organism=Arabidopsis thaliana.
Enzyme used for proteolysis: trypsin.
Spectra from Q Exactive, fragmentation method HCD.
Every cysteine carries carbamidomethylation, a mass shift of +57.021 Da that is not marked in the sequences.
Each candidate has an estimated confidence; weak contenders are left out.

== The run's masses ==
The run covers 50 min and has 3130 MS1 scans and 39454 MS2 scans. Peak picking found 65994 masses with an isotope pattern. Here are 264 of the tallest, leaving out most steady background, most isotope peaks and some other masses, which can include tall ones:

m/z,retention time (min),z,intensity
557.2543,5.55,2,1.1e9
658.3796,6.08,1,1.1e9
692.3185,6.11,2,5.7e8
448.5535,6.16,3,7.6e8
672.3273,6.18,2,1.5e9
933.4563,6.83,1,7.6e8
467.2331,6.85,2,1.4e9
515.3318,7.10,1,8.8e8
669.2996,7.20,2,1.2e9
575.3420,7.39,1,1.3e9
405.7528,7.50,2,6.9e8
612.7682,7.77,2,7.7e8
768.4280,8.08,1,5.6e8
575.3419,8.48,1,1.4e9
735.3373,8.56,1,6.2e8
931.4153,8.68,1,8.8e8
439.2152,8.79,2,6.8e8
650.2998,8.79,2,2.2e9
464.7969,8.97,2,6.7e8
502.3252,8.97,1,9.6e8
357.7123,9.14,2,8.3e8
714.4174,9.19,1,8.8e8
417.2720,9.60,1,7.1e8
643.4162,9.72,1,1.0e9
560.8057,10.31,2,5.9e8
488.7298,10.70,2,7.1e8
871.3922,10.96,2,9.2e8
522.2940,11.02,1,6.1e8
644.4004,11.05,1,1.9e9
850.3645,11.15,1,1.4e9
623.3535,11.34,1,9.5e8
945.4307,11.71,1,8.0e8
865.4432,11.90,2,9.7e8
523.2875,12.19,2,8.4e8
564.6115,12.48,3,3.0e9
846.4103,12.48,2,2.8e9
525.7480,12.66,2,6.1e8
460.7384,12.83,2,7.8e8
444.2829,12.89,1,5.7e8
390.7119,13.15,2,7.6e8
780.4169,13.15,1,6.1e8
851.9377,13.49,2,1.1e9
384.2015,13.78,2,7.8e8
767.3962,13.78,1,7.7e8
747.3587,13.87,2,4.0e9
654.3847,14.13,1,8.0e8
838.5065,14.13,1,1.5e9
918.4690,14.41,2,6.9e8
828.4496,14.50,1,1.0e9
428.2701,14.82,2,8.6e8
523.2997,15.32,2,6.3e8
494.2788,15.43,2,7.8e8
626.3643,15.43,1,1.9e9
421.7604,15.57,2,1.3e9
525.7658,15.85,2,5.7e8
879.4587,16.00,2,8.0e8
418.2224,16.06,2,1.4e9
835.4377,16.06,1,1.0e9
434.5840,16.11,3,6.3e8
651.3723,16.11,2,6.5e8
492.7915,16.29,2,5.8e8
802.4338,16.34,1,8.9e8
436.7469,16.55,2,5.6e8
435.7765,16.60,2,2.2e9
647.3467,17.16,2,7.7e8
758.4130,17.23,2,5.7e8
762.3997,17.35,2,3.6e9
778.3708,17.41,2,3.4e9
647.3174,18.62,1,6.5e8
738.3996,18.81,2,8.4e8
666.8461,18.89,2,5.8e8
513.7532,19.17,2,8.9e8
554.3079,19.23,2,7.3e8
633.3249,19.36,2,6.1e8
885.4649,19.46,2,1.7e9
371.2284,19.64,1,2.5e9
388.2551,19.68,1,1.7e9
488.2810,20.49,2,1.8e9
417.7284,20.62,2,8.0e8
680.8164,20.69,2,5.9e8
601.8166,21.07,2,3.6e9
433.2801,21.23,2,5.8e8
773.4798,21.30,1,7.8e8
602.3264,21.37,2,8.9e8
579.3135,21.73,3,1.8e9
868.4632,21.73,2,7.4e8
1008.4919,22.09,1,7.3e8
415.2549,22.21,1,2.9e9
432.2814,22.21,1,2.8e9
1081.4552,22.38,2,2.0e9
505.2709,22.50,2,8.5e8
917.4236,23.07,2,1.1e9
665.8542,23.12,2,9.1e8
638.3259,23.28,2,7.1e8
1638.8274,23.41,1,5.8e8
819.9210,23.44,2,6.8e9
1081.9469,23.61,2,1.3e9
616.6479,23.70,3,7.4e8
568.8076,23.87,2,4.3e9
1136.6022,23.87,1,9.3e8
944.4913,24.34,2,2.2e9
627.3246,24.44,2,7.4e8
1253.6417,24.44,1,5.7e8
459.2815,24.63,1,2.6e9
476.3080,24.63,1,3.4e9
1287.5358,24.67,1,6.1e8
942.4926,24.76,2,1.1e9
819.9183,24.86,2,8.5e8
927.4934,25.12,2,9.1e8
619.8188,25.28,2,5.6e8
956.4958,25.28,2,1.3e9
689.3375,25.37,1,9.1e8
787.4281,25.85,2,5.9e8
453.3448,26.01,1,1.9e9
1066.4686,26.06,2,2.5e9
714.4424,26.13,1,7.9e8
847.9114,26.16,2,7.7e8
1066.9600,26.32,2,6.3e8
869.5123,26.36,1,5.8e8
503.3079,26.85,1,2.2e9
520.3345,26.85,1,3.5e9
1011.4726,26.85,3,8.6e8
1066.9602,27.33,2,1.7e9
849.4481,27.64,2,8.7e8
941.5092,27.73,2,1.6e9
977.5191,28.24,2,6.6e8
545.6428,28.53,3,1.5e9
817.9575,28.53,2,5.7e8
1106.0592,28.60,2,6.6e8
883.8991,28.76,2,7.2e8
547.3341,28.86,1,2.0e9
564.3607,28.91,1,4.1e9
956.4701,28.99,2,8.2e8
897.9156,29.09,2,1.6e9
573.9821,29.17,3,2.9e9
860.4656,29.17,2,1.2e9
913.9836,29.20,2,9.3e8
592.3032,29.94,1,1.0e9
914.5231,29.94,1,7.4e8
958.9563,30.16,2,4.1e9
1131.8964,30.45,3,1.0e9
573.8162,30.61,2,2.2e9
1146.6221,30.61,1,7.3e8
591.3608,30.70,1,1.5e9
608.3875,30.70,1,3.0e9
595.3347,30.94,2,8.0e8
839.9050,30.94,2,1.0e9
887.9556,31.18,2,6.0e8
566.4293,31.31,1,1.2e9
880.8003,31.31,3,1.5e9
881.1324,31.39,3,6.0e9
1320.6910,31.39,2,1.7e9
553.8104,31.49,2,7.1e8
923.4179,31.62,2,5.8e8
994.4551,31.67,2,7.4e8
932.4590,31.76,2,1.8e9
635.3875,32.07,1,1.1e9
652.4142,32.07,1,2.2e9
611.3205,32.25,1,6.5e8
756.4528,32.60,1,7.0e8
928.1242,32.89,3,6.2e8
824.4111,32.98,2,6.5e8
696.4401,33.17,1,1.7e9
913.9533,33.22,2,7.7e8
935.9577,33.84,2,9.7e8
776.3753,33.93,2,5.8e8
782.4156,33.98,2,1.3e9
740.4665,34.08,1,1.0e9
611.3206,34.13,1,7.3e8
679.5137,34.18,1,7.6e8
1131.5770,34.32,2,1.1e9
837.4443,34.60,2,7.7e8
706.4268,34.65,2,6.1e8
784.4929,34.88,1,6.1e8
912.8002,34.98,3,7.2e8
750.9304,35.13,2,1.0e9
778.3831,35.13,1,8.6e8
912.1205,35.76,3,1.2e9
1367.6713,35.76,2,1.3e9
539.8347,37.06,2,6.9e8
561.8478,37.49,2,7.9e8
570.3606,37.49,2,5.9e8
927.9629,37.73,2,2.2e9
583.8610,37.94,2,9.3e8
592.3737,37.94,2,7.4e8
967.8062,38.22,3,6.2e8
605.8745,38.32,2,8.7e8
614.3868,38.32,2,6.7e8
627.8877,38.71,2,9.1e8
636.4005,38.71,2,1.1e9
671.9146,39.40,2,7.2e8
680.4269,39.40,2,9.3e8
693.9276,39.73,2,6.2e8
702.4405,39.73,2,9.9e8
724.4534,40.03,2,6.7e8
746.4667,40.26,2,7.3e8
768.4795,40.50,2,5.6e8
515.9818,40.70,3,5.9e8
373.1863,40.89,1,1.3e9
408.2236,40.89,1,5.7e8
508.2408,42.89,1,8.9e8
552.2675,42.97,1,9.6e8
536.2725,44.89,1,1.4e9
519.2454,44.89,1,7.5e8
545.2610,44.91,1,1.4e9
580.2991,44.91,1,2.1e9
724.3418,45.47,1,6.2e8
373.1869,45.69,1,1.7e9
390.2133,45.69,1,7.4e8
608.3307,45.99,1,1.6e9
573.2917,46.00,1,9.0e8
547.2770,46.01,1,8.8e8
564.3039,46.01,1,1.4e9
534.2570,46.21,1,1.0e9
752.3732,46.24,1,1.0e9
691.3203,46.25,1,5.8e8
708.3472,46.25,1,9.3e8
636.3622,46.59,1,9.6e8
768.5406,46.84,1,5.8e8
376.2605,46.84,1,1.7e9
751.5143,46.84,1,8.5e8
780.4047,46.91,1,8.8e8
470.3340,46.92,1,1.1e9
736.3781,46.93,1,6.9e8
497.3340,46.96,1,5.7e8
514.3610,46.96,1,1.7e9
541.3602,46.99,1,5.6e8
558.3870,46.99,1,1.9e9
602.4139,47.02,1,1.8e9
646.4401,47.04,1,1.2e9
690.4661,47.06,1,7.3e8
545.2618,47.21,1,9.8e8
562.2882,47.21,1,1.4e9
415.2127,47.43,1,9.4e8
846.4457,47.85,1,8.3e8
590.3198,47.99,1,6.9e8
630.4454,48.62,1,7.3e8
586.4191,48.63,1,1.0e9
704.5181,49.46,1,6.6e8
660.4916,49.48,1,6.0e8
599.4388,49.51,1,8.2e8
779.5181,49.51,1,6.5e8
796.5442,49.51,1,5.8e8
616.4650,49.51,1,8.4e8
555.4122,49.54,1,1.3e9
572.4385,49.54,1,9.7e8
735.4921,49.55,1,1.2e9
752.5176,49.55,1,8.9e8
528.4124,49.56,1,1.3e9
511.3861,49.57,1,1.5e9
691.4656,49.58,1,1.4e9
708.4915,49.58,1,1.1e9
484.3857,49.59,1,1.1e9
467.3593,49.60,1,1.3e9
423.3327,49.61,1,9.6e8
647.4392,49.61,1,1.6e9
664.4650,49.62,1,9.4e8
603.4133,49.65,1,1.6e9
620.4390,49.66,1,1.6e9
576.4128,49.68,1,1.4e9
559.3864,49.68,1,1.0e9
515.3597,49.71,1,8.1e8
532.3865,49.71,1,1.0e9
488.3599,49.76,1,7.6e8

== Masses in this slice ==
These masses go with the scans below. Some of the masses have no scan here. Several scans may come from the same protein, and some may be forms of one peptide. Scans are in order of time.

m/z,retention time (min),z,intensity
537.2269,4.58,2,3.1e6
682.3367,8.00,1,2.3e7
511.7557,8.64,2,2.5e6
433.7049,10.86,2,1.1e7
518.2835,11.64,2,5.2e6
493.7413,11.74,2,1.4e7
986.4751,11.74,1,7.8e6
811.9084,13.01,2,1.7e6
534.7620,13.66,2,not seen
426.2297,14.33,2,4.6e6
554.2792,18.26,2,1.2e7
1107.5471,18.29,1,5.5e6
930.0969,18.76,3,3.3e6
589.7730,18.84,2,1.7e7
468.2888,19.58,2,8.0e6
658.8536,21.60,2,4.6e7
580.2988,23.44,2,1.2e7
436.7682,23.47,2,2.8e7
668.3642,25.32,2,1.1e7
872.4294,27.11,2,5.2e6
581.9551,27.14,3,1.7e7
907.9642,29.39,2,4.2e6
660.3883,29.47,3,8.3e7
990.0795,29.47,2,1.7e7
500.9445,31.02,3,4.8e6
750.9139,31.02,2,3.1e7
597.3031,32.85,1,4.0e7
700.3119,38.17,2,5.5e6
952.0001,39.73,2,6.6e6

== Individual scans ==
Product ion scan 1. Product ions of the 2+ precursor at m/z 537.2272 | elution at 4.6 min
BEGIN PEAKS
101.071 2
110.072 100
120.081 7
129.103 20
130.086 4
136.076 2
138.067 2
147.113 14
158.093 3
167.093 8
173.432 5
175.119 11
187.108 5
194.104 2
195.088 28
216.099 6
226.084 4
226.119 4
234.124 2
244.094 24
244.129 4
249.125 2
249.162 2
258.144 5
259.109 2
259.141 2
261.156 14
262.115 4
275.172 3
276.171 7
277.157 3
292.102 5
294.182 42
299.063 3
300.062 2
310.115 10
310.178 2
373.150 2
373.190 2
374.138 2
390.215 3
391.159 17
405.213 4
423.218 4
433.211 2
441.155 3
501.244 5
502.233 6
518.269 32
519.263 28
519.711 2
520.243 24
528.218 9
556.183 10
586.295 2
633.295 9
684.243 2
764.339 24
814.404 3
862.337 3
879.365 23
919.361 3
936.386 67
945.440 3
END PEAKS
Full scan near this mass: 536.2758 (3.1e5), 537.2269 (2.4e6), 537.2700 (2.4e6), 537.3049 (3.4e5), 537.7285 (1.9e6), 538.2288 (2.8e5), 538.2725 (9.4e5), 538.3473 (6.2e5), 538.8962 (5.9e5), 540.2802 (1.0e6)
Ion assignments: 175.119 [y1 +R], 276.171 [y2 +T], 518.269 [y4 +QN], 633.295 [y5 +D], 764.339 [y6 +M], 879.365 [y7 +D], 936.386 [y8 +G], 195.088 [b2 +HG], 310.115 [b3 +D], 441.155 [b4 +M], 556.183 [b5 +D], 684.243 [b6 +Q], 158.093 [y1-NH3], 259.141 [y2-NH3], 501.244 [y4-NH3], 862.337 [y7-NH3], 919.361 [y8-NH3], 292.102 [b3-H2O], 167.093 [a2], 528.218 [parent-H2O^2], 216.099 [int. NT], 244.094 [int. DQ], 101.071 [Imm-Q], 110.072 [Imm-H]
Plausible peptides: {"HGDMDQNTR": 0.99}
Source protein: Eukaryotic initiation factor 4A-2 (TIF4A-2, P41377) (or a close relative)

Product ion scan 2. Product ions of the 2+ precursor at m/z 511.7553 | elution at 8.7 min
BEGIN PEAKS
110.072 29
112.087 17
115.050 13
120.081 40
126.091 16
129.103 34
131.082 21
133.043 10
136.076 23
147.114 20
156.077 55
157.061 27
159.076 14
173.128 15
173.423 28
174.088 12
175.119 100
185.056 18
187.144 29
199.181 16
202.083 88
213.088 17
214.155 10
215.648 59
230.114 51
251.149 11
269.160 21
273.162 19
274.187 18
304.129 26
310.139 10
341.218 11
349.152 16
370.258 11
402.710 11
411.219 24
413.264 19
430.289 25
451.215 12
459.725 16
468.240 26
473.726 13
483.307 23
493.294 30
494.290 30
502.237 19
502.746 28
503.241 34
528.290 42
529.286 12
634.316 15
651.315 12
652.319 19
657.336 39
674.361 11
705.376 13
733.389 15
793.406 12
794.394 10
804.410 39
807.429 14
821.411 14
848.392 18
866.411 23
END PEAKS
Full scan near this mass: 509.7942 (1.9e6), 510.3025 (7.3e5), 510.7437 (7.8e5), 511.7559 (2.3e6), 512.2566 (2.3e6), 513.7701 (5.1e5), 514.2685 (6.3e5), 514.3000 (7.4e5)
Ion assignments: 175.119 [y1 +R], 430.289 [y3 +VR], 273.162 [y4^2 +D], 674.361 [y5 +E], 411.219 [y6^2 +F], 468.240 [y7^2 +N], 202.083 [b2 +SN], 349.152 [b3 +F], 848.392 [b7], 413.264 [y3-NH3], 528.290 [y4-NH3], 657.336 [y5-NH3], 459.725 [y7-NH3^2], 185.056 [b2-NH3], 174.088 [a2], 502.746 [parent-H2O^2], 503.241 [parent-NH3^2], 112.087 [Imm-R-NH3], 120.081 [Imm-F]
Plausible peptides: {"SNFEDVRR": 0.99}
Source protein: Dihydrolipoyllysine-residue acetyltransferase component 1 of pyruvate dehydrogenase complex, mitochondrial (LTA3, Q0WQF7)

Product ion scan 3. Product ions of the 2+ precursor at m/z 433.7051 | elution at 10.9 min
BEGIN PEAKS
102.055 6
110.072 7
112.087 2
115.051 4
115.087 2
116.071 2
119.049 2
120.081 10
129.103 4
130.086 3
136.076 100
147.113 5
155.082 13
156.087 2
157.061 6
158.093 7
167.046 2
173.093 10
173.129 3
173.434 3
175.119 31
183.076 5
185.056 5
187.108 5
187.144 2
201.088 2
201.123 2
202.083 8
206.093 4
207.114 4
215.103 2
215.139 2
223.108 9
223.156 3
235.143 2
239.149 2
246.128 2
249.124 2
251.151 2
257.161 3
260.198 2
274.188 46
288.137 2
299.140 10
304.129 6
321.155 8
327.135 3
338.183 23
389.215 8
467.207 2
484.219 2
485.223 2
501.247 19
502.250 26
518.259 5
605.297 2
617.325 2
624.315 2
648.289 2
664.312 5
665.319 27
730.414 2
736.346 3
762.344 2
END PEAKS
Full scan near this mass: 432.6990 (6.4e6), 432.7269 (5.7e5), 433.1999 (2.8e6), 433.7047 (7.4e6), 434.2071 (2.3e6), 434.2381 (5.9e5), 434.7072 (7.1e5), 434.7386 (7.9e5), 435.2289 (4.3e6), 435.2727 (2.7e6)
Compared with scan 2, the neutral mass is about 156.10 Da lighter. Shared peaks include that scan's b2 and y1. Shifted by that mass: scan 2's y3 to 274.188 (y2 here), y5 to 518.259 (y4 here).
Ion assignments: 175.119 [y1 +R], 274.188 [y2 +V], 389.215 [y3 +D], 518.259 [y4 +E], 202.083 [b2 +SN], 158.093 [y1-NH3], 257.161 [y2-NH3], 762.344 [y6-NH3], 185.056 [b2-NH3], 321.155 [a3], 102.055 [Imm-E], 112.087 [Imm-R-NH3], 120.081 [Imm-F]
Plausible peptides: {"SNFEDVR": 0.95}
Source protein: Dihydrolipoyllysine-residue acetyltransferase component 1 of pyruvate dehydrogenase complex, mitochondrial (LTA3, Q0WQF7)

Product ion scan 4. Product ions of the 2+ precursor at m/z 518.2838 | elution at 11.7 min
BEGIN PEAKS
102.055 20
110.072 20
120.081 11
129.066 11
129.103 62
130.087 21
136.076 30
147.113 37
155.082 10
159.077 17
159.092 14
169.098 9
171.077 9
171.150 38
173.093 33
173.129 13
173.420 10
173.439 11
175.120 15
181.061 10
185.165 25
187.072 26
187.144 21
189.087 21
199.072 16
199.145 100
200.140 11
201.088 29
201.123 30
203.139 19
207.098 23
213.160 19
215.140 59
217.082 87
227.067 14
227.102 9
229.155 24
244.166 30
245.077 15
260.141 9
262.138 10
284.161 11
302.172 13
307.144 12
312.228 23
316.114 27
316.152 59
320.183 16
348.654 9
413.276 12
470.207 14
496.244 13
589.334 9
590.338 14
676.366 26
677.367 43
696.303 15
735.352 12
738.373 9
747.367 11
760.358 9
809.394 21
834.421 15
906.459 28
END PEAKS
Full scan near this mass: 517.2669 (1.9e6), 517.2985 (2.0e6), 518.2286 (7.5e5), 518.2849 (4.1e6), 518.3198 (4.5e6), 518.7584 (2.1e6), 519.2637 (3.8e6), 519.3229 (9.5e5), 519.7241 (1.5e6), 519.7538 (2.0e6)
Ion assignments: 147.113 [y1 +K], 262.138 [y2 +D], 496.244 [y4 +FS], 738.373 [y6 +LE], 809.394 [y7 +A], 906.459 [y8 +P], 129.103 [y1-H2O], 130.087 [y1-NH3], 102.055 [Imm-E], 120.081 [Imm-F]
Plausible peptides: {"KPALEFSDK picked at isotope +1": 0.90}
Source protein: Tetratricopeptide SHNi-TPR domain-containing protein (At4g37210, A0A654FW96)

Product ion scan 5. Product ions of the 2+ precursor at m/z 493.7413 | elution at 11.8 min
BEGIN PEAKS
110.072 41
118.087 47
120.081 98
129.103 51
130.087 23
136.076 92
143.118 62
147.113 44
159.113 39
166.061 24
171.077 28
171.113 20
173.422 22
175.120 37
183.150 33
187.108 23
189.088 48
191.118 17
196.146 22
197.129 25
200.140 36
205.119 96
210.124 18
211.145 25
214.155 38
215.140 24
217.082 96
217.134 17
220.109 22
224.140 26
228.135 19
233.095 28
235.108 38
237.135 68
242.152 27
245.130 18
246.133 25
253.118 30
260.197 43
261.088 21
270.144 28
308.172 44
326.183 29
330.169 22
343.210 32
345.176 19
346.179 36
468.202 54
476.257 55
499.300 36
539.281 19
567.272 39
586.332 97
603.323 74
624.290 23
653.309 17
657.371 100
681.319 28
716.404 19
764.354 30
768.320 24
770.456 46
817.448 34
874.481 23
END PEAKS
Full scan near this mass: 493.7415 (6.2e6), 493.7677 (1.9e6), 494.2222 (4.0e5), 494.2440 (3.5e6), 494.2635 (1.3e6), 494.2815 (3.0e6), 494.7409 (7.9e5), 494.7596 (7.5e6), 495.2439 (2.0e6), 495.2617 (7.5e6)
Ion assignments: 118.087 [y1 +V], 205.119 [y2 +S], 237.135 [b2 +VH], 308.172 [b3 +A], 468.202 [b4 +C], 567.272 [b5 +V], 624.290 [b6 +G], 681.319 [b7 +G], 187.108 [y2-H2O], 345.176 [y4-H2O], 764.354 [b8-H2O], 539.281 [a5], 110.072 [Imm-H]
Plausible peptides: {"VHACVGGTSV": 0.99}
Source protein: Eukaryotic initiation factor 4A-2 (TIF4A-2, P41377) (or a close relative)

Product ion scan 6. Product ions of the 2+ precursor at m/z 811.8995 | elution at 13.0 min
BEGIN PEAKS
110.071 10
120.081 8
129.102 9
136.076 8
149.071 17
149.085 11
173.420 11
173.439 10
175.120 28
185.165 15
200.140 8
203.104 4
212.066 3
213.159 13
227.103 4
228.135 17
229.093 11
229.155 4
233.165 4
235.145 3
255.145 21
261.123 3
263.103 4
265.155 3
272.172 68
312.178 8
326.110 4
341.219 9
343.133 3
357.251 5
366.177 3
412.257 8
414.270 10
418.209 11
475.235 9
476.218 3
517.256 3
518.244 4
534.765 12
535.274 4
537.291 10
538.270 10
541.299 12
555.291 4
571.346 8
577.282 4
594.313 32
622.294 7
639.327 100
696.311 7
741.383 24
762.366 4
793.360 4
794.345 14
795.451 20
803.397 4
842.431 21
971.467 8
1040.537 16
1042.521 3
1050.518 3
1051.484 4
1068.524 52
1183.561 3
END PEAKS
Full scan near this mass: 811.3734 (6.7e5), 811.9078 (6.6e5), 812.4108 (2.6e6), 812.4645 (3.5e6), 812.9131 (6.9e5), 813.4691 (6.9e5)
Ion assignments: 175.120 [y1 +R], 312.178 [y2 +H], 537.291 [y4 +PQ], 594.313 [y5 +G], 741.383 [y6 +F], 842.431 [y7 +T], 971.467 [y8 +E], 1068.524 [y9 +P], 534.765 [y9^2], 762.366 [y13^2], 213.159 [b2 +VL], 555.291 [b5 +NNN], 1183.561 [b11], 577.282 [y5-NH3], 1050.518 [y9-H2O], 1051.484 [y9-NH3], 538.270 [b5-NH3], 185.165 [a2], 803.397 [parent-NH3^2], 110.071 [Imm-H], 120.081 [Imm-F]
Plausible peptides: {"VLNNNPETFGPQHR": 0.90}
Source protein: hypothetical protein (AT9943_LOCUS7311, A0A7G2E7Z7)

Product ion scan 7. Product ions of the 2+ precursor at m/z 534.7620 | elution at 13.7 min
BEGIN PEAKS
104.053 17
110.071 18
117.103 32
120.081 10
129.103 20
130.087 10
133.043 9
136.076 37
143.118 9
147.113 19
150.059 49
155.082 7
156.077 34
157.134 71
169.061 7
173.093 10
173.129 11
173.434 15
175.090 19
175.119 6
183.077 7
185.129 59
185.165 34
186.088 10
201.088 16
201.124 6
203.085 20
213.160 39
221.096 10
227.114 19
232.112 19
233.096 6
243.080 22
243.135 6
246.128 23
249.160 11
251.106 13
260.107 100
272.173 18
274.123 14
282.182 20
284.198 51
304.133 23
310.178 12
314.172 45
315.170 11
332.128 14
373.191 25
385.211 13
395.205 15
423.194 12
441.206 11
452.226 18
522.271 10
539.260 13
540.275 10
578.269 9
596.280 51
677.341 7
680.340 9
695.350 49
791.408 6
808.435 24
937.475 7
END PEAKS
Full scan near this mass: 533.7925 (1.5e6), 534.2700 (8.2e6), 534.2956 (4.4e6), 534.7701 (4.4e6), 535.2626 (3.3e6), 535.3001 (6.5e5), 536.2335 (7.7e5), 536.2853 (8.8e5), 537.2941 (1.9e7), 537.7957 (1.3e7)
Ion assignments: 147.113 [y1 +K], 680.340 [y6], 937.475 [y9 +GTV], 129.103 [y1-H2O], 130.087 [y1-NH3], 104.053 [Imm-M], 120.081 [Imm-F]
Plausible peptides: {"MGTVNTNFGK": 0.90}
Source protein: Tetratricopeptide SHNi-TPR domain-containing protein (At4g37210, A0A654FW96)

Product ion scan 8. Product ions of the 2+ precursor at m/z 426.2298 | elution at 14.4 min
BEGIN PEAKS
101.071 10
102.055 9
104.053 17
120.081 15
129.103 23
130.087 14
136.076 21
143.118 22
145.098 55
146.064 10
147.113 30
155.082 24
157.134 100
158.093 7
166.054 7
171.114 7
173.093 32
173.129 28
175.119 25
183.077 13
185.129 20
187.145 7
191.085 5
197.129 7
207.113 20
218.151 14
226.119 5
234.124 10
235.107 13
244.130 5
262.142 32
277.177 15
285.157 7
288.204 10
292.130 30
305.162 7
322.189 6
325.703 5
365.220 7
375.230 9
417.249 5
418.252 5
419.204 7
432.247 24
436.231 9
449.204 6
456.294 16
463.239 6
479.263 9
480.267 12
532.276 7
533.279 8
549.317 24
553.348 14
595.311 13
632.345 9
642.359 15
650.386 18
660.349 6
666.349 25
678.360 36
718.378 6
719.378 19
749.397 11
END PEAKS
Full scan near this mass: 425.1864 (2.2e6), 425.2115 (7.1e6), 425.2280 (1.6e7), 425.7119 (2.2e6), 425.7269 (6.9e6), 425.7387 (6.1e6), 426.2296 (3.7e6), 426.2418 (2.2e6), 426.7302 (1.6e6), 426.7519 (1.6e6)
Ion assignments: 175.119 [y1 +R], 322.189 [y2 +F], 436.231 [y3 +N], 549.317 [y4 +L], 678.360 [y5 +E], 749.397 [y6 +A], 173.093 [b2 +TA], 158.093 [y1-NH3], 305.162 [y2-NH3], 419.204 [y3-NH3], 660.349 [y5-H2O], 155.082 [b2-H2O], 145.098 [a2], 102.055 [Imm-E], 120.081 [Imm-F]
Plausible peptides: {"TAELNFR picked at isotope +1": 0.90}
Source protein: Tetratricopeptide SHNi-TPR domain-containing protein (At4g37210, A0A654FW96)

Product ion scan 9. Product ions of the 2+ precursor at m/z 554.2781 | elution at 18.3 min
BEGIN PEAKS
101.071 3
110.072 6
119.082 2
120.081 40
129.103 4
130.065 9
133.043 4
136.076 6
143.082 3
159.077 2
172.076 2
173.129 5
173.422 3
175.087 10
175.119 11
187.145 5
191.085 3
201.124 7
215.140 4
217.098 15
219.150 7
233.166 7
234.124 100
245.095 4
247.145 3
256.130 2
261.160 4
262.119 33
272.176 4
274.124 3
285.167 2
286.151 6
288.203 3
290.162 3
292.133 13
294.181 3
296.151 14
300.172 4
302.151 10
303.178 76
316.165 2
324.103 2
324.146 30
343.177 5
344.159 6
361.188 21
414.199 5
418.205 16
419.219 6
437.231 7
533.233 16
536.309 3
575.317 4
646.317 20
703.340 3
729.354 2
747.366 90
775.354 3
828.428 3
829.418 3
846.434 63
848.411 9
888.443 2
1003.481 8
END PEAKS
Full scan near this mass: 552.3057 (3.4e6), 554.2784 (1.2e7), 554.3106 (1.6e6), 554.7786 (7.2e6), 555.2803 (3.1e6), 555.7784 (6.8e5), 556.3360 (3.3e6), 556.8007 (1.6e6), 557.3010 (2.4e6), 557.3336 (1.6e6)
Ion assignments: 175.119 [y1 +R], 303.178 [y2 +Q], 418.205 [y3 +D], 533.233 [y4 +D], 646.317 [y5 +L], 747.366 [y6 +T], 846.434 [y7 +V], 262.119 [b2 +NF], 361.188 [b3 +V], 575.317 [b5 +TL], 285.167 [y2-H2O], 286.151 [y2-NH3], 729.354 [y6-H2O], 828.428 [y7-H2O], 245.095 [b2-NH3], 343.177 [b3-H2O], 344.159 [b3-NH3], 234.124 [a2], 173.129 [int. VT-CO], 187.145 [int. TL-CO], 201.124 [int. VT], 215.140 [int. TL], 219.150 [int. FV-CO], 247.145 [int. FV], 101.071 [Imm-Q], 120.081 [Imm-F]
Plausible peptides: {"NFVTLDDQR": 0.99}
Source protein: Eukaryotic initiation factor 4A-2 (TIF4A-2, P41377)

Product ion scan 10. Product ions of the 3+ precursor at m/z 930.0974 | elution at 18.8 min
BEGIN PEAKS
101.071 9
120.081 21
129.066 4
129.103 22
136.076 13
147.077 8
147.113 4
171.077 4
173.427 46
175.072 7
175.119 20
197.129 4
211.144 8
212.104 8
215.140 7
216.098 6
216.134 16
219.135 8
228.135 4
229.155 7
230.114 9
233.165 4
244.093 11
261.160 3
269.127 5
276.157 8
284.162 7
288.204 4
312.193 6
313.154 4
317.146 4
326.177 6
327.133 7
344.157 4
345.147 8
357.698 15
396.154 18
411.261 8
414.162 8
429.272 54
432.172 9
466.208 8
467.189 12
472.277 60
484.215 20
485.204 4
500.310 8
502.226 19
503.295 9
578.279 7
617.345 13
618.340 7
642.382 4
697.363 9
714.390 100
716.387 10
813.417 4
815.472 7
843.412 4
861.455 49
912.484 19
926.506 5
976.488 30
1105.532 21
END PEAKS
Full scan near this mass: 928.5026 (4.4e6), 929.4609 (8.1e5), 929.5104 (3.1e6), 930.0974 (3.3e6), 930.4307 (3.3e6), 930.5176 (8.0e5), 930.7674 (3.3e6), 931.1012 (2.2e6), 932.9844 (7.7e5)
Ion assignments: 175.119 [y1 +R], 288.204 [y2 +I], 503.295 [y4 +SQ], 714.390 [y6 +PN], 357.698 [y6^2], 861.455 [y7 +F], 976.488 [y8 +D], 1105.532 [y9 +E], 175.072 [b2 +SS], 578.279 [b6], 697.363 [y6-NH3], 244.093 [b3-H2O], 432.172 [b5-H2O], 147.077 [a2], 212.104 [int. PN], 216.098 [int. QS], 216.134 [int. SK], 230.114 [int. TQ], 284.162 [int. PSV], 317.146 [int. TQS], 101.071 [Imm-Q], 120.081 [Imm-F], 136.076 [Imm-Y]
Plausible peptides: {"SSSTSKPSVTQSDNNYEDFPNSQIR": 0.90}
Source protein: Dihydrolipoyllysine-residue acetyltransferase component 1 of pyruvate dehydrogenase complex, mitochondrial (LTA3, Q0WQF7)

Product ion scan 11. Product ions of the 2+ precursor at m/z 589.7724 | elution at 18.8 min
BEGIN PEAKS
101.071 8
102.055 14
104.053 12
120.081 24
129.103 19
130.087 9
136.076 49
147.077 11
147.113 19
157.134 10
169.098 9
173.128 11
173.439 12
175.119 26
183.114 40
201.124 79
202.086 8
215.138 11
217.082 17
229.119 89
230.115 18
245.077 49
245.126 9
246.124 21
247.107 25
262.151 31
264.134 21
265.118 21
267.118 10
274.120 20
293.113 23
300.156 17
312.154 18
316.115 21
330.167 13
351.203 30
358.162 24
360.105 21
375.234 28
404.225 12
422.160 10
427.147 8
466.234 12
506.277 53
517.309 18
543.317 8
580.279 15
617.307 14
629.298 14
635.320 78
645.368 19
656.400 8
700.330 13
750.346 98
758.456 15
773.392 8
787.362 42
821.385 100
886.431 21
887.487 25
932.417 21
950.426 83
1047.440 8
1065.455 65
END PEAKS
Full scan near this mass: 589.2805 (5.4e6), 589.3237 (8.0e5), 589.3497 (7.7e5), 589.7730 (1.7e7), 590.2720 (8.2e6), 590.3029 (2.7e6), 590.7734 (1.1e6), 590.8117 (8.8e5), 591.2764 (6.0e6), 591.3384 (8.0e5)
Ion assignments: 175.119 [y1 +R], 262.151 [y2 +S], 375.234 [y3 +L], 506.277 [y4 +M], 635.320 [y5 +E], 750.346 [y6 +D], 821.385 [y7 +A], 950.426 [y8 +E], 1065.455 [y9 +D], 229.119 [b2 +LD], 358.162 [b3 +E], 245.126 [y2-NH3], 617.307 [y5-H2O], 932.417 [y8-H2O], 1047.440 [y9-H2O], 201.124 [a2], 330.167 [a3], 217.082 [int. DE-CO], 245.077 [int. DE], 316.115 [int. DEA], 102.055 [Imm-E], 104.053 [Imm-M]
Plausible peptides: {"LDEADEMLSR": 0.99}
Source protein: Eukaryotic initiation factor 4A-2 (TIF4A-2, P41377) (or a close relative)

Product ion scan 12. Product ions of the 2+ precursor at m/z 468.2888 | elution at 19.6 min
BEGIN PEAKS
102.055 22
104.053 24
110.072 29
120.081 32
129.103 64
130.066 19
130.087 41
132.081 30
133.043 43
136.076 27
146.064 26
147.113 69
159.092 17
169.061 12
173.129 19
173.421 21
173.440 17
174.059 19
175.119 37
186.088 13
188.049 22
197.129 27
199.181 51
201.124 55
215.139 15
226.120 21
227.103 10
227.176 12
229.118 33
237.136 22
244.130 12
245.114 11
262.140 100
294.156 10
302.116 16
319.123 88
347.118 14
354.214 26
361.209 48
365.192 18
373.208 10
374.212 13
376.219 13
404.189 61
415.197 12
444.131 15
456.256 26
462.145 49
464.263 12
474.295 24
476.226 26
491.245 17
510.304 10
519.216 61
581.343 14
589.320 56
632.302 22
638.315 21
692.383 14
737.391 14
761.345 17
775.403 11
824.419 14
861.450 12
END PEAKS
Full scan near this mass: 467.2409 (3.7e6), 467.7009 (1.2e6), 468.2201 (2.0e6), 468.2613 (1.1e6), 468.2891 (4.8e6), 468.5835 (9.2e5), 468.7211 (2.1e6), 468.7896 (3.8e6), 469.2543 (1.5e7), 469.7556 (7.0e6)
Ion assignments: 354.214 [y3 +HVV], 510.304 [y5 +GV], 581.343 [y6 +A], 227.176 [b2 +IL], 692.383 [y7-NH3], 199.181 [a2], 110.072 [Imm-H]
Plausible peptides: {"ILQAGVHVV": 0.70}
Source protein: Eukaryotic initiation factor 4A-2 (TIF4A-2, P41377) (or a close relative), if the peptide is right

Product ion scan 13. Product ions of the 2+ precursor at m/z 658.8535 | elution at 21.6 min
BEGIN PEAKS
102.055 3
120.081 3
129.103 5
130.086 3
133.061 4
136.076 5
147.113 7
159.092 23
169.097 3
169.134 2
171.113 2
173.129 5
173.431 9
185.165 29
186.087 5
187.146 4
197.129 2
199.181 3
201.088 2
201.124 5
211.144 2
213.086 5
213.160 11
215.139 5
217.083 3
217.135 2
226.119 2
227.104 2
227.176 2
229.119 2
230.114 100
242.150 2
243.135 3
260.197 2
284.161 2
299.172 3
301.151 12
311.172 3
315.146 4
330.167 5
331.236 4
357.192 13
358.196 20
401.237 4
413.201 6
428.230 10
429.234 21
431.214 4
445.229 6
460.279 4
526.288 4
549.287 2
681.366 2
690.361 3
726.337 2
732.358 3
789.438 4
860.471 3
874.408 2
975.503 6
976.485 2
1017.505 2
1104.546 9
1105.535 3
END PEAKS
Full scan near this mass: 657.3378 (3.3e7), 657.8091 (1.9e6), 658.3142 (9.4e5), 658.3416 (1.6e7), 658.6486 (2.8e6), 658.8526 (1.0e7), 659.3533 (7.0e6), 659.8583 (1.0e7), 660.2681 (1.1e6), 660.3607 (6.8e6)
Ion assignments: 147.113 [y1 +K], 260.197 [y2 +I], 331.236 [y3 +A], 460.279 [y4 +E], 789.438 [y7 +ESI], 860.471 [y8 +A], 975.503 [y9 +D], 1104.546 [y10 +E], 213.160 [b2 +IV], 129.103 [y1-H2O], 130.086 [y1-NH3], 726.337 [b7-H2O], 185.165 [a2], 102.055 [Imm-E]
Plausible peptides: {"IVEDAESIEAIK": 0.99}
Source protein: Dihydrolipoyllysine-residue acetyltransferase component 1 of pyruvate dehydrogenase complex, mitochondrial (LTA3, Q0WQF7)

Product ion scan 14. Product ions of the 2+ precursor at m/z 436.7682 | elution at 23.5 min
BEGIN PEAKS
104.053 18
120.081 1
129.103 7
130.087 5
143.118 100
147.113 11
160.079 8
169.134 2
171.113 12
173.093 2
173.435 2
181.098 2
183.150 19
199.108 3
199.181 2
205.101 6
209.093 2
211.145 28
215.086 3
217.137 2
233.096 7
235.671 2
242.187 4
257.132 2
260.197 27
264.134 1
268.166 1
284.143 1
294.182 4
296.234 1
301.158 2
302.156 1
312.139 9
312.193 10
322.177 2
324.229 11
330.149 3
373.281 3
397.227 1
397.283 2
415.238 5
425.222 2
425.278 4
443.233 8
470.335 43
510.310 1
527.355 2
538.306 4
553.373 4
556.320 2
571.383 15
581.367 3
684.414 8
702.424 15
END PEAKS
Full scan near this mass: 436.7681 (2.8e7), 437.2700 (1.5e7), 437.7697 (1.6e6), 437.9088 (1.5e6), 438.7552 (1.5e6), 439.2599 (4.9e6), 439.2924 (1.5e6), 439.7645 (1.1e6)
Ion assignments: 147.113 [y1 +K], 260.197 [y2 +I], 373.281 [y3 +I], 470.335 [y4 +P], 235.671 [y4^2], 571.383 [y5 +T], 702.424 [y6 +M], 171.113 [b2 +GL], 302.156 [b3 +M], 129.103 [y1-H2O], 130.087 [y1-NH3], 242.187 [y2-H2O], 553.373 [y5-H2O], 684.414 [y6-H2O], 284.143 [b3-H2O], 143.118 [a2], 181.098 [int. TP-H2O], 183.150 [int. PI-CO], 199.108 [int. TP], 205.101 [int. MT-CO], 211.145 [int. PI], 215.086 [int. MT-H2O], 233.096 [int. MT], 294.182 [int. TPI-H2O], 312.139 [int. MTP-H2O], 312.193 [int. TPI], 324.229 [int. PII], 330.149 [int. MTP], 425.278 [int. TPII], 443.233 [int. LMTP], 104.053 [Imm-M]
Plausible peptides: {"GLMTPIIK": 0.99}
Source protein: Dihydrolipoyllysine-residue acetyltransferase component 1 of pyruvate dehydrogenase complex, mitochondrial (LTA3, Q0WQF7)

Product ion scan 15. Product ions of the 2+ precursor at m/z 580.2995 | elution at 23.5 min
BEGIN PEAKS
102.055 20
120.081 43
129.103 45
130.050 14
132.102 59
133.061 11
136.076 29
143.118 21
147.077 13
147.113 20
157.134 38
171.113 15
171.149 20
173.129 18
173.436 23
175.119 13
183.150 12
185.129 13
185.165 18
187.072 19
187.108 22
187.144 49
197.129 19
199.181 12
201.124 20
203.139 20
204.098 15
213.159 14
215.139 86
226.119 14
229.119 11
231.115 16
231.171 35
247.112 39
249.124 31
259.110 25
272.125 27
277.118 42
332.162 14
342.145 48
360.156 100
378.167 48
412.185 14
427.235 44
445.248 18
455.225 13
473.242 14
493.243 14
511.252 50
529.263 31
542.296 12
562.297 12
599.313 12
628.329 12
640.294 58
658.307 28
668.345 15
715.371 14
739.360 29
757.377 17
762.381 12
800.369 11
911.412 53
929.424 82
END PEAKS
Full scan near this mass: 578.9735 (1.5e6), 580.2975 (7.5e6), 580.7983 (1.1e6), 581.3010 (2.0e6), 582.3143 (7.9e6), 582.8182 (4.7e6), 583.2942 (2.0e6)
Ion assignments: 132.102 [y1 +L], 231.171 [y2 +V], 187.072 [b2 +EG], 529.263 [b5 +DKV], 658.307 [b6 +E], 757.377 [b7 +V], 929.424 [b9 +GD], 213.159 [y2-H2O], 412.185 [b4-H2O], 511.252 [b5-H2O], 640.294 [b6-H2O], 739.360 [b7-H2O], 911.412 [b9-H2O], 102.055 [a1], 272.125 [int. VGD]
Plausible peptides: {"EGDKVEVGDVL": 0.99}
Source protein: Dihydrolipoyllysine-residue acetyltransferase component 1 of pyruvate dehydrogenase complex, mitochondrial (LTA3, Q0WQF7)

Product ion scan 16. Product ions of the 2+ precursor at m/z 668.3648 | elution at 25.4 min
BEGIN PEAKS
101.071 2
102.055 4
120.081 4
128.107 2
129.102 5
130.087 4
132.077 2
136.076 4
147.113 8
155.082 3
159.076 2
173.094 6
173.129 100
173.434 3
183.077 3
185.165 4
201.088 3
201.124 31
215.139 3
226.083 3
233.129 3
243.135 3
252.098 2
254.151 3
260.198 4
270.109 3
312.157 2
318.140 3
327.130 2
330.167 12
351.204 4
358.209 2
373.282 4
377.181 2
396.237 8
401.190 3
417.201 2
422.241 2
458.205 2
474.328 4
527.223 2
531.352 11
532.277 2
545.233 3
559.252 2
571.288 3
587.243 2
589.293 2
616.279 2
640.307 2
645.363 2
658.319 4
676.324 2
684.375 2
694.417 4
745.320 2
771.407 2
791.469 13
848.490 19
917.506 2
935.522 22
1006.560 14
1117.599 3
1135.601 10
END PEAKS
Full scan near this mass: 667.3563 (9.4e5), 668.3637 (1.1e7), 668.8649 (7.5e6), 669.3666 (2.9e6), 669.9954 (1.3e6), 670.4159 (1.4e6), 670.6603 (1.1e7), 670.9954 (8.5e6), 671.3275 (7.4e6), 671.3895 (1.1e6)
Ion assignments: 147.113 [y1 +K], 260.198 [y2 +L], 373.282 [y3 +L], 474.328 [y4 +T], 531.352 [y5 +G], 694.417 [y6 +Y], 791.469 [y7 +P], 396.237 [y7^2], 848.490 [y8 +G], 935.522 [y9 +S], 1006.560 [y10 +A], 1135.601 [y11 +E], 201.124 [b2 +SI], 330.167 [b3 +E], 129.102 [y1-H2O], 130.087 [y1-NH3], 917.506 [y9-H2O], 1117.599 [y11-H2O], 312.157 [b3-H2O], 173.129 [a2], 155.082 [int. GP], 159.076 [int. AS], 173.094 [int. EA-CO], 183.077 [int. EA-H2O], 201.088 [int. EA], 215.139 [int. TL], 243.135 [int. IE], 532.277 [int. PYGTL], 645.363 [int. PYGTLL], 102.055 [Imm-E], 136.076 [Imm-Y]
Plausible peptides: {"SIEASGPYGTLLK": 0.99}
Source protein: Dihydrolipoyllysine-residue acetyltransferase component 1 of pyruvate dehydrogenase complex, mitochondrial (LTA3, Q0WQF7)

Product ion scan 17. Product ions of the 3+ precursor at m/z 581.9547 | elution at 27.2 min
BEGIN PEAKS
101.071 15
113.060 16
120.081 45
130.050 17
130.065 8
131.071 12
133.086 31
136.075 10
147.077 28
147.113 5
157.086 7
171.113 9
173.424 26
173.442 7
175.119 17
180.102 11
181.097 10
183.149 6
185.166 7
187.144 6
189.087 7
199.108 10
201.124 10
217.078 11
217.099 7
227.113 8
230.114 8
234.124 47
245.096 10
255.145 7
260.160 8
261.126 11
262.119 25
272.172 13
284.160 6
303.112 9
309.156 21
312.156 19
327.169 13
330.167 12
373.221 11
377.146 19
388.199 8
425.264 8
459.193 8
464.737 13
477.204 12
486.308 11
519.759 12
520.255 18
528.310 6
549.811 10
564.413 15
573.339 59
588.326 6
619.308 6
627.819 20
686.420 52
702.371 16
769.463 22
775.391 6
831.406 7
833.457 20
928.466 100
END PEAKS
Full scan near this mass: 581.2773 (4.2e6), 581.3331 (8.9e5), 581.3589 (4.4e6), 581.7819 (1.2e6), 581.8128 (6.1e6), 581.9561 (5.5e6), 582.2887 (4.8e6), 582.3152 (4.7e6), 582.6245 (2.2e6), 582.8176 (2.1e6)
Ion assignments: 175.119 [y1 +R], 425.264 [y3 +LH], 588.326 [y4 +Y], 702.371 [y5 +N], 831.406 [y6 +E], 928.466 [y7 +P], 464.737 [y7^2], 627.819 [y10^2 +PTQ], 262.119 [b2 +NF], 377.146 [b3 +D], 519.759 [y8-H2O^2], 520.255 [y8-NH3^2], 619.308 [y10-NH3^2], 245.096 [b2-NH3], 234.124 [a2], 309.156 [int. PTQ-H2O], 327.169 [int. PTQ], 101.071 [Imm-Q], 120.081 [Imm-F], 136.075 [Imm-Y]
Plausible peptides: {"NFDLPTQPENYLHR": 0.99}
Source protein: Eukaryotic initiation factor 4A-2 (TIF4A-2, P41377) (or a close relative)

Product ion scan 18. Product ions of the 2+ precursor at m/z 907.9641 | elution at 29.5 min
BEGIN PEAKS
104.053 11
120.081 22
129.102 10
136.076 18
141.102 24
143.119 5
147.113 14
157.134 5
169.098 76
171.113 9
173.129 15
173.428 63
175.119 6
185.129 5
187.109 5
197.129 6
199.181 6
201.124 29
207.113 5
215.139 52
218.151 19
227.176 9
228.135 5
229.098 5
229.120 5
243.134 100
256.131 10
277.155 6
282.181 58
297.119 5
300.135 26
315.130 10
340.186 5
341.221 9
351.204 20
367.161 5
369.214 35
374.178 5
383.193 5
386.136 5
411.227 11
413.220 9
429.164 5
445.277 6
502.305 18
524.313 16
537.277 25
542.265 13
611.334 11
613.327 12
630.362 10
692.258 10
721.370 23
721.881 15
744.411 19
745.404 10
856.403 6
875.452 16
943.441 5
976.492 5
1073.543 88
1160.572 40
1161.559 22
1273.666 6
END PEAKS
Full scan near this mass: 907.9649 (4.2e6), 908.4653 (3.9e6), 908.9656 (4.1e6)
Ion assignments: 147.113 [y1 +K], 218.151 [y2 +A], 445.277 [y4 +NI], 502.305 [y5 +G], 630.362 [y6 +Q], 744.411 [y7 +N], 875.452 [y8 +M], 976.492 [y9 +T], 1073.543 [y10 +P], 537.277 [y10^2], 1160.572 [y11 +S], 1273.666 [y12 +L], 721.370 [y14^2 +PA], 243.134 [b2 +LE], 374.178 [b3 +M], 542.265 [b5 +PA], 129.102 [y1-H2O], 201.124 [y2-NH3], 613.327 [y6-NH3], 215.139 [a2], 141.102 [int. PA-CO], 157.134 [int. AL-CO], 169.098 [int. PA], 185.129 [int. AL], 228.135 [int. NI], 282.181 [int. PAL], 369.214 [int. PALS], 413.220 [int. MPAL], 104.053 [Imm-M]
Plausible peptides: {"LEMPALSPTMNQGNIAK": 0.99}
Source protein: Dihydrolipoyllysine-residue acetyltransferase component 1 of pyruvate dehydrogenase complex, mitochondrial (LTA3, Q0WQF7)

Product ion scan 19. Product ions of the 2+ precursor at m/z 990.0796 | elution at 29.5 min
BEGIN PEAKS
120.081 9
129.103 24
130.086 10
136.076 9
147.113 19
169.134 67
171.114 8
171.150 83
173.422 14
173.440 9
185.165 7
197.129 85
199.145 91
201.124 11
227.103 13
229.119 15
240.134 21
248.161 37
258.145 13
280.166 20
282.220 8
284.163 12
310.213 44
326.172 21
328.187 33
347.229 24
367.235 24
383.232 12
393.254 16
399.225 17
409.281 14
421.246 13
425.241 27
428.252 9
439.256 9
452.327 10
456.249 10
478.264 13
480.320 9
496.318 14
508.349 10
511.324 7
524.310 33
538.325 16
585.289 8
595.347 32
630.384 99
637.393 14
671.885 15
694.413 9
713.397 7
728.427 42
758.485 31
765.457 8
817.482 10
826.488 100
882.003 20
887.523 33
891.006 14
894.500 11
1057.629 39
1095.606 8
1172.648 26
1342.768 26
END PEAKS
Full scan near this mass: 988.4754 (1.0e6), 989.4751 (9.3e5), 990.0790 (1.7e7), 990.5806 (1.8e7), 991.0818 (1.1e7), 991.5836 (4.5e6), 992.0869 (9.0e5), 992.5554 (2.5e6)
Ion assignments: 147.113 [y1 +K], 248.161 [y2 +T], 347.229 [y3 +V], 630.384 [y6 +PSV], 758.485 [y7 +K], 887.523 [y8 +E], 1057.629 [y10 +GI], 1172.648 [y11 +D], 1342.768 [y13 +GL], 671.885 [y13^2], 728.427 [y14^2 +I], 826.488 [y16^2 +PV], 891.006 [y17^2 +E], 199.145 [b2 +VV], 328.187 [b3 +E], 425.241 [b4 +P], 524.310 [b5 +V], 637.393 [b6 +I], 694.413 [b7 +G], 129.103 [y1-H2O], 130.086 [y1-NH3], 817.482 [y16-H2O^2], 882.003 [y17-H2O^2], 171.150 [a2], 496.318 [a5], 169.134 [int. PV-CO], 171.114 [int. IG], 197.129 [int. PV], 201.124 [int. VT], 227.103 [int. EP], 229.119 [int. VE], 240.134 [int. EK-H2O], 258.145 [int. EK], 284.163 [int. PSV], 310.213 [int. PVI], 326.172 [int. VEP], 367.235 [int. PVIG], 383.232 [int. PSVV], 399.225 [int. IGLD], 428.252 [int. GIEK], 439.256 [int. EPVI], 480.320 [int. PVIGL], 595.347 [int. PVIGLD]
Plausible peptides: {"VVEPVIGLDGIEKPSVVTK": 0.99}
Source protein: Dihydrolipoyllysine-residue acetyltransferase component 1 of pyruvate dehydrogenase complex, mitochondrial (LTA3, Q0WQF7)

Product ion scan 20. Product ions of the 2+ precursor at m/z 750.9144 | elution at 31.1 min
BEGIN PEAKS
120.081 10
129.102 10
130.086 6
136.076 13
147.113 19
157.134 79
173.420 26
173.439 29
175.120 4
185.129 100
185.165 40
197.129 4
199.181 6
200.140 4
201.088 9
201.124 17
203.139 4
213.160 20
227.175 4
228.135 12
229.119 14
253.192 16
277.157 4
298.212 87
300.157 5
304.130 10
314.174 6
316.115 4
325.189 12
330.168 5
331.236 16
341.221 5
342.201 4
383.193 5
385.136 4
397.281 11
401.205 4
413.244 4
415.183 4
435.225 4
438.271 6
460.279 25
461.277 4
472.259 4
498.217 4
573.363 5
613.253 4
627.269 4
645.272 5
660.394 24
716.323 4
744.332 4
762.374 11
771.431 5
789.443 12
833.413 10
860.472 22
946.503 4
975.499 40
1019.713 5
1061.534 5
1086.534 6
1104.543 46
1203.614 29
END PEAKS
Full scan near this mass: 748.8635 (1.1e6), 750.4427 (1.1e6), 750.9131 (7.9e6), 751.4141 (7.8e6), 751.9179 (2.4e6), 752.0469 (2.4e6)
Against scan 13, the neutral mass is about 184.12 Da heavier. Recurring here: that scan's y1, y3, y4, y7, y8, y9 and y10. Moved by the same mass: scan 13's b2 to 397.281 (b4 here).
Ion assignments: 147.113 [y1 +K], 331.236 [y3 +AI], 460.279 [y4 +E], 573.363 [y5 +I], 660.394 [y6 +S], 789.443 [y7 +E], 860.472 [y8 +A], 975.499 [y9 +D], 1104.543 [y10 +E], 1203.614 [y11 +V], 185.129 [b2 +AL], 298.212 [b3 +I], 397.281 [b4 +V], 129.102 [y1-H2O], 130.086 [y1-NH3], 771.431 [y7-H2O], 1086.534 [y10-H2O], 157.134 [a2], 185.165 [int. IV-CO], 199.181 [int. LI-CO], 201.088 [int. AE], 201.124 [int. SI], 213.160 [int. IV], 227.175 [int. LI], 229.119 [int. VE], 314.174 [int. IEA], 316.115 [int. EDA], 330.168 [int. ESI], 342.201 [int. IVE], 401.205 [int. AESI], 415.183 [int. VEDA]
Plausible peptides: {"ALIVEDAESIEAIK": 0.99}
Source protein: Dihydrolipoyllysine-residue acetyltransferase component 1 of pyruvate dehydrogenase complex, mitochondrial (LTA3, Q0WQF7)

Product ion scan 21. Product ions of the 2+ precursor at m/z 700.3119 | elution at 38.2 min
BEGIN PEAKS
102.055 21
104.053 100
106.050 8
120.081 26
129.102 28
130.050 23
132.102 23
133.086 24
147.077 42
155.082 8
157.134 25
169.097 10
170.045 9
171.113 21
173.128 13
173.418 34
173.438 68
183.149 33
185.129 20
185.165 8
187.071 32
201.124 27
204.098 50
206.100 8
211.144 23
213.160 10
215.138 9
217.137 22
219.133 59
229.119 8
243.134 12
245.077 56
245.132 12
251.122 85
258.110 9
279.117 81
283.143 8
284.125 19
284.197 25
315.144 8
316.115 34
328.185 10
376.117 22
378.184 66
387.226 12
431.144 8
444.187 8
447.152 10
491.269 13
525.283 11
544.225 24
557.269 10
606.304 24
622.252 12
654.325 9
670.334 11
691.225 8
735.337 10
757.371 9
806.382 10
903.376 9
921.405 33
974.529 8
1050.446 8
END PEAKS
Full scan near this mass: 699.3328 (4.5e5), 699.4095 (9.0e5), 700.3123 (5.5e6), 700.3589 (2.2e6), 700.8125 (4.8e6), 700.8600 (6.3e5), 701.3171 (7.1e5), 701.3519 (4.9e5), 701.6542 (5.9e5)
Ion assignments: 106.050 [y1 +S], 219.133 [y2 +L], 279.117 [b2 +MF], 378.184 [b3 +V], 491.269 [b4 +L], 735.337 [b6 +DE], 806.382 [b7 +A], 921.405 [b8 +D], 1050.446 [b9 +E], 201.124 [y2-H2O], 251.122 [a2], 316.115 [int. DEA], 328.185 [int. VLD], 376.117 [int. DEM], 431.144 [int. DEAD], 447.152 [int. ADEM], 102.055 [Imm-E], 104.053 [Imm-M], 120.081 [Imm-F]
Plausible peptides: {"MFVLDEADEMLS": 0.99}
Source protein: Eukaryotic initiation factor 4A-2 (TIF4A-2, P41377) (or a close relative)

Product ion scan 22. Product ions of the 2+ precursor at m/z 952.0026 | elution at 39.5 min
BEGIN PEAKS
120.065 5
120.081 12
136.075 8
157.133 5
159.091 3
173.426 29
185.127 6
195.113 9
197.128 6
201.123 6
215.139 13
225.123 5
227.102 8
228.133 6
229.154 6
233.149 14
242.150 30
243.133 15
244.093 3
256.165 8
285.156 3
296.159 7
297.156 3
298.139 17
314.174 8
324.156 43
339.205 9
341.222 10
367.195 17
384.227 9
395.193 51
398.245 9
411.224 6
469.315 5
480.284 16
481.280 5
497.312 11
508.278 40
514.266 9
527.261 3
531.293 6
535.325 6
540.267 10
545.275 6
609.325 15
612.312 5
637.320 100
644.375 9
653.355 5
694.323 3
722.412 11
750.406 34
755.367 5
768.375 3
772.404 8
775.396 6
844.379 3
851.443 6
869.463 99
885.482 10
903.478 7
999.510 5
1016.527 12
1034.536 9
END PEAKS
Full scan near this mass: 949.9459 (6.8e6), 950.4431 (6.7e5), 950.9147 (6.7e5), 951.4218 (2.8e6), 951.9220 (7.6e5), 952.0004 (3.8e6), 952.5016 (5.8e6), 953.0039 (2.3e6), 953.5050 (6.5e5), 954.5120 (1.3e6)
Ion assignments: 120.065 [y1 +T], 233.149 [y2 +I], 772.404 [y7], 869.463 [y8 +P], 242.150 [b2 +IQ], 341.222 [b3 +V], 398.245 [b4 +G], 497.312 [b5 +V], 644.375 [b6 +F], 903.478 [b9 +SAT], 1034.536 [b10 +M], 215.139 [y2-H2O], 851.443 [y8-H2O], 225.123 [b2-NH3], 480.284 [b5-NH3], 885.482 [b9-H2O], 1016.527 [b10-H2O], 469.315 [a5], 256.165 [int. VGV], 285.156 [int. QVG], 296.159 [int. EAL-H2O], 298.139 [int. PEA], 314.174 [int. EAL], 324.156 [int. PPE], 384.227 [int. QVGV], 395.193 [int. PPEA], 411.224 [int. PEAL], 508.278 [int. PPEAL], 540.267 [int. PEALE], 637.320 [int. PPEALE], 653.355 [int. PEALEI], 120.081 [Imm-F]
Plausible peptides: {"IQVGVFSATMPPEALEIT": 0.99}
Source protein: Eukaryotic initiation factor 4A-2 (TIF4A-2, P41377) (or a close relative)

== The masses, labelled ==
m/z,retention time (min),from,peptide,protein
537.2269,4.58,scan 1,HGDMDQNTR,TIF4A-2 (or a close relative)
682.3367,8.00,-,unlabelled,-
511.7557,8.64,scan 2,SNFEDVRR,LTA3
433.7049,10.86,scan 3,SNFEDVR,LTA3
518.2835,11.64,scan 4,KPALEFSDK picked at isotope +1,Tetratricopeptide SHNi-TPR domain-containing protein (A0A654FW96)
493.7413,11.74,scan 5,VHACVGGTSV,TIF4A-2 (or a close relative)
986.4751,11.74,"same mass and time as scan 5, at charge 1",VHACVGGTSV,TIF4A-2 (or a close relative)
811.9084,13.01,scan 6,VLNNNPETFGPQHR,hypothetical protein (A0A7G2E7Z7)
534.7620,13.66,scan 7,MGTVNTNFGK,Tetratricopeptide SHNi-TPR domain-containing protein (A0A654FW96)
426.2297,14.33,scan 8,TAELNFR picked at isotope +1,Tetratricopeptide SHNi-TPR domain-containing protein (A0A654FW96)
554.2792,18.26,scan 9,NFVTLDDQR,TIF4A-2
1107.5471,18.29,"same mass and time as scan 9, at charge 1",NFVTLDDQR,TIF4A-2
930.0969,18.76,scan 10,SSSTSKPSVTQSDNNYEDFPNSQIR,LTA3
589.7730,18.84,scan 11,LDEADEMLSR,TIF4A-2 (or a close relative)
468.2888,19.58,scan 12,ILQAGVHVV (uncertain),"TIF4A-2 (or a close relative), if the peptide is right"
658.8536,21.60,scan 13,IVEDAESIEAIK,LTA3
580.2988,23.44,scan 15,EGDKVEVGDVL,LTA3
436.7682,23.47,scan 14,GLMTPIIK,LTA3
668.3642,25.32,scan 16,SIEASGPYGTLLK,LTA3
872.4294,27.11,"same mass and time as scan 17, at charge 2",NFDLPTQPENYLHR,TIF4A-2 (or a close relative)
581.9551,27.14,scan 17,NFDLPTQPENYLHR,TIF4A-2 (or a close relative)
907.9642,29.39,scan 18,LEMPALSPTMNQGNIAK,LTA3
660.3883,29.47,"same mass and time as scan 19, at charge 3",VVEPVIGLDGIEKPSVVTK,LTA3
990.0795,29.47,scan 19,VVEPVIGLDGIEKPSVVTK,LTA3
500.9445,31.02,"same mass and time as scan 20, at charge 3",ALIVEDAESIEAIK,LTA3
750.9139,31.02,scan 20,ALIVEDAESIEAIK,LTA3
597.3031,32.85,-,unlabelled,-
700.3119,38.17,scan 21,MFVLDEADEMLS,TIF4A-2 (or a close relative)
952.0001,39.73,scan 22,IQVGVFSATMPPEALEIT,TIF4A-2 (or a close relative)

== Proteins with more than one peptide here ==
- Scans 1, 5, 9, 11, 17, 21 and 22: 7 peptides of Eukaryotic initiation factor 4A-2 (TIF4A-2, P41377). These scans cover residues 138-147, 184-196, 213-230, 309-317, 352-365 and 380-388 of its 412 residues. 6 of the peptides could also come from a close relative. Scan 12 may belong here too.
- Scans 2, 3, 10, 13, 14, 15, 16, 18, 19 and 20: 10 peptides of Dihydrolipoyllysine-residue acetyltransferase component 1 of pyruvate dehydrogenase complex, mitochondrial (LTA3, Q0WQF7). These scans cover residues 109-119, 215-231, 285-298, 348-360, 392-416, 507-514, 583-601 and 627-634 of its 637 residues.
- Scans 4, 7 and 8: 3 peptides of Tetratricopeptide SHNi-TPR domain-containing protein (At4g37210, A0A654FW96). These scans cover residues 281-287, 419-428 and 478-486 of its 492 residues.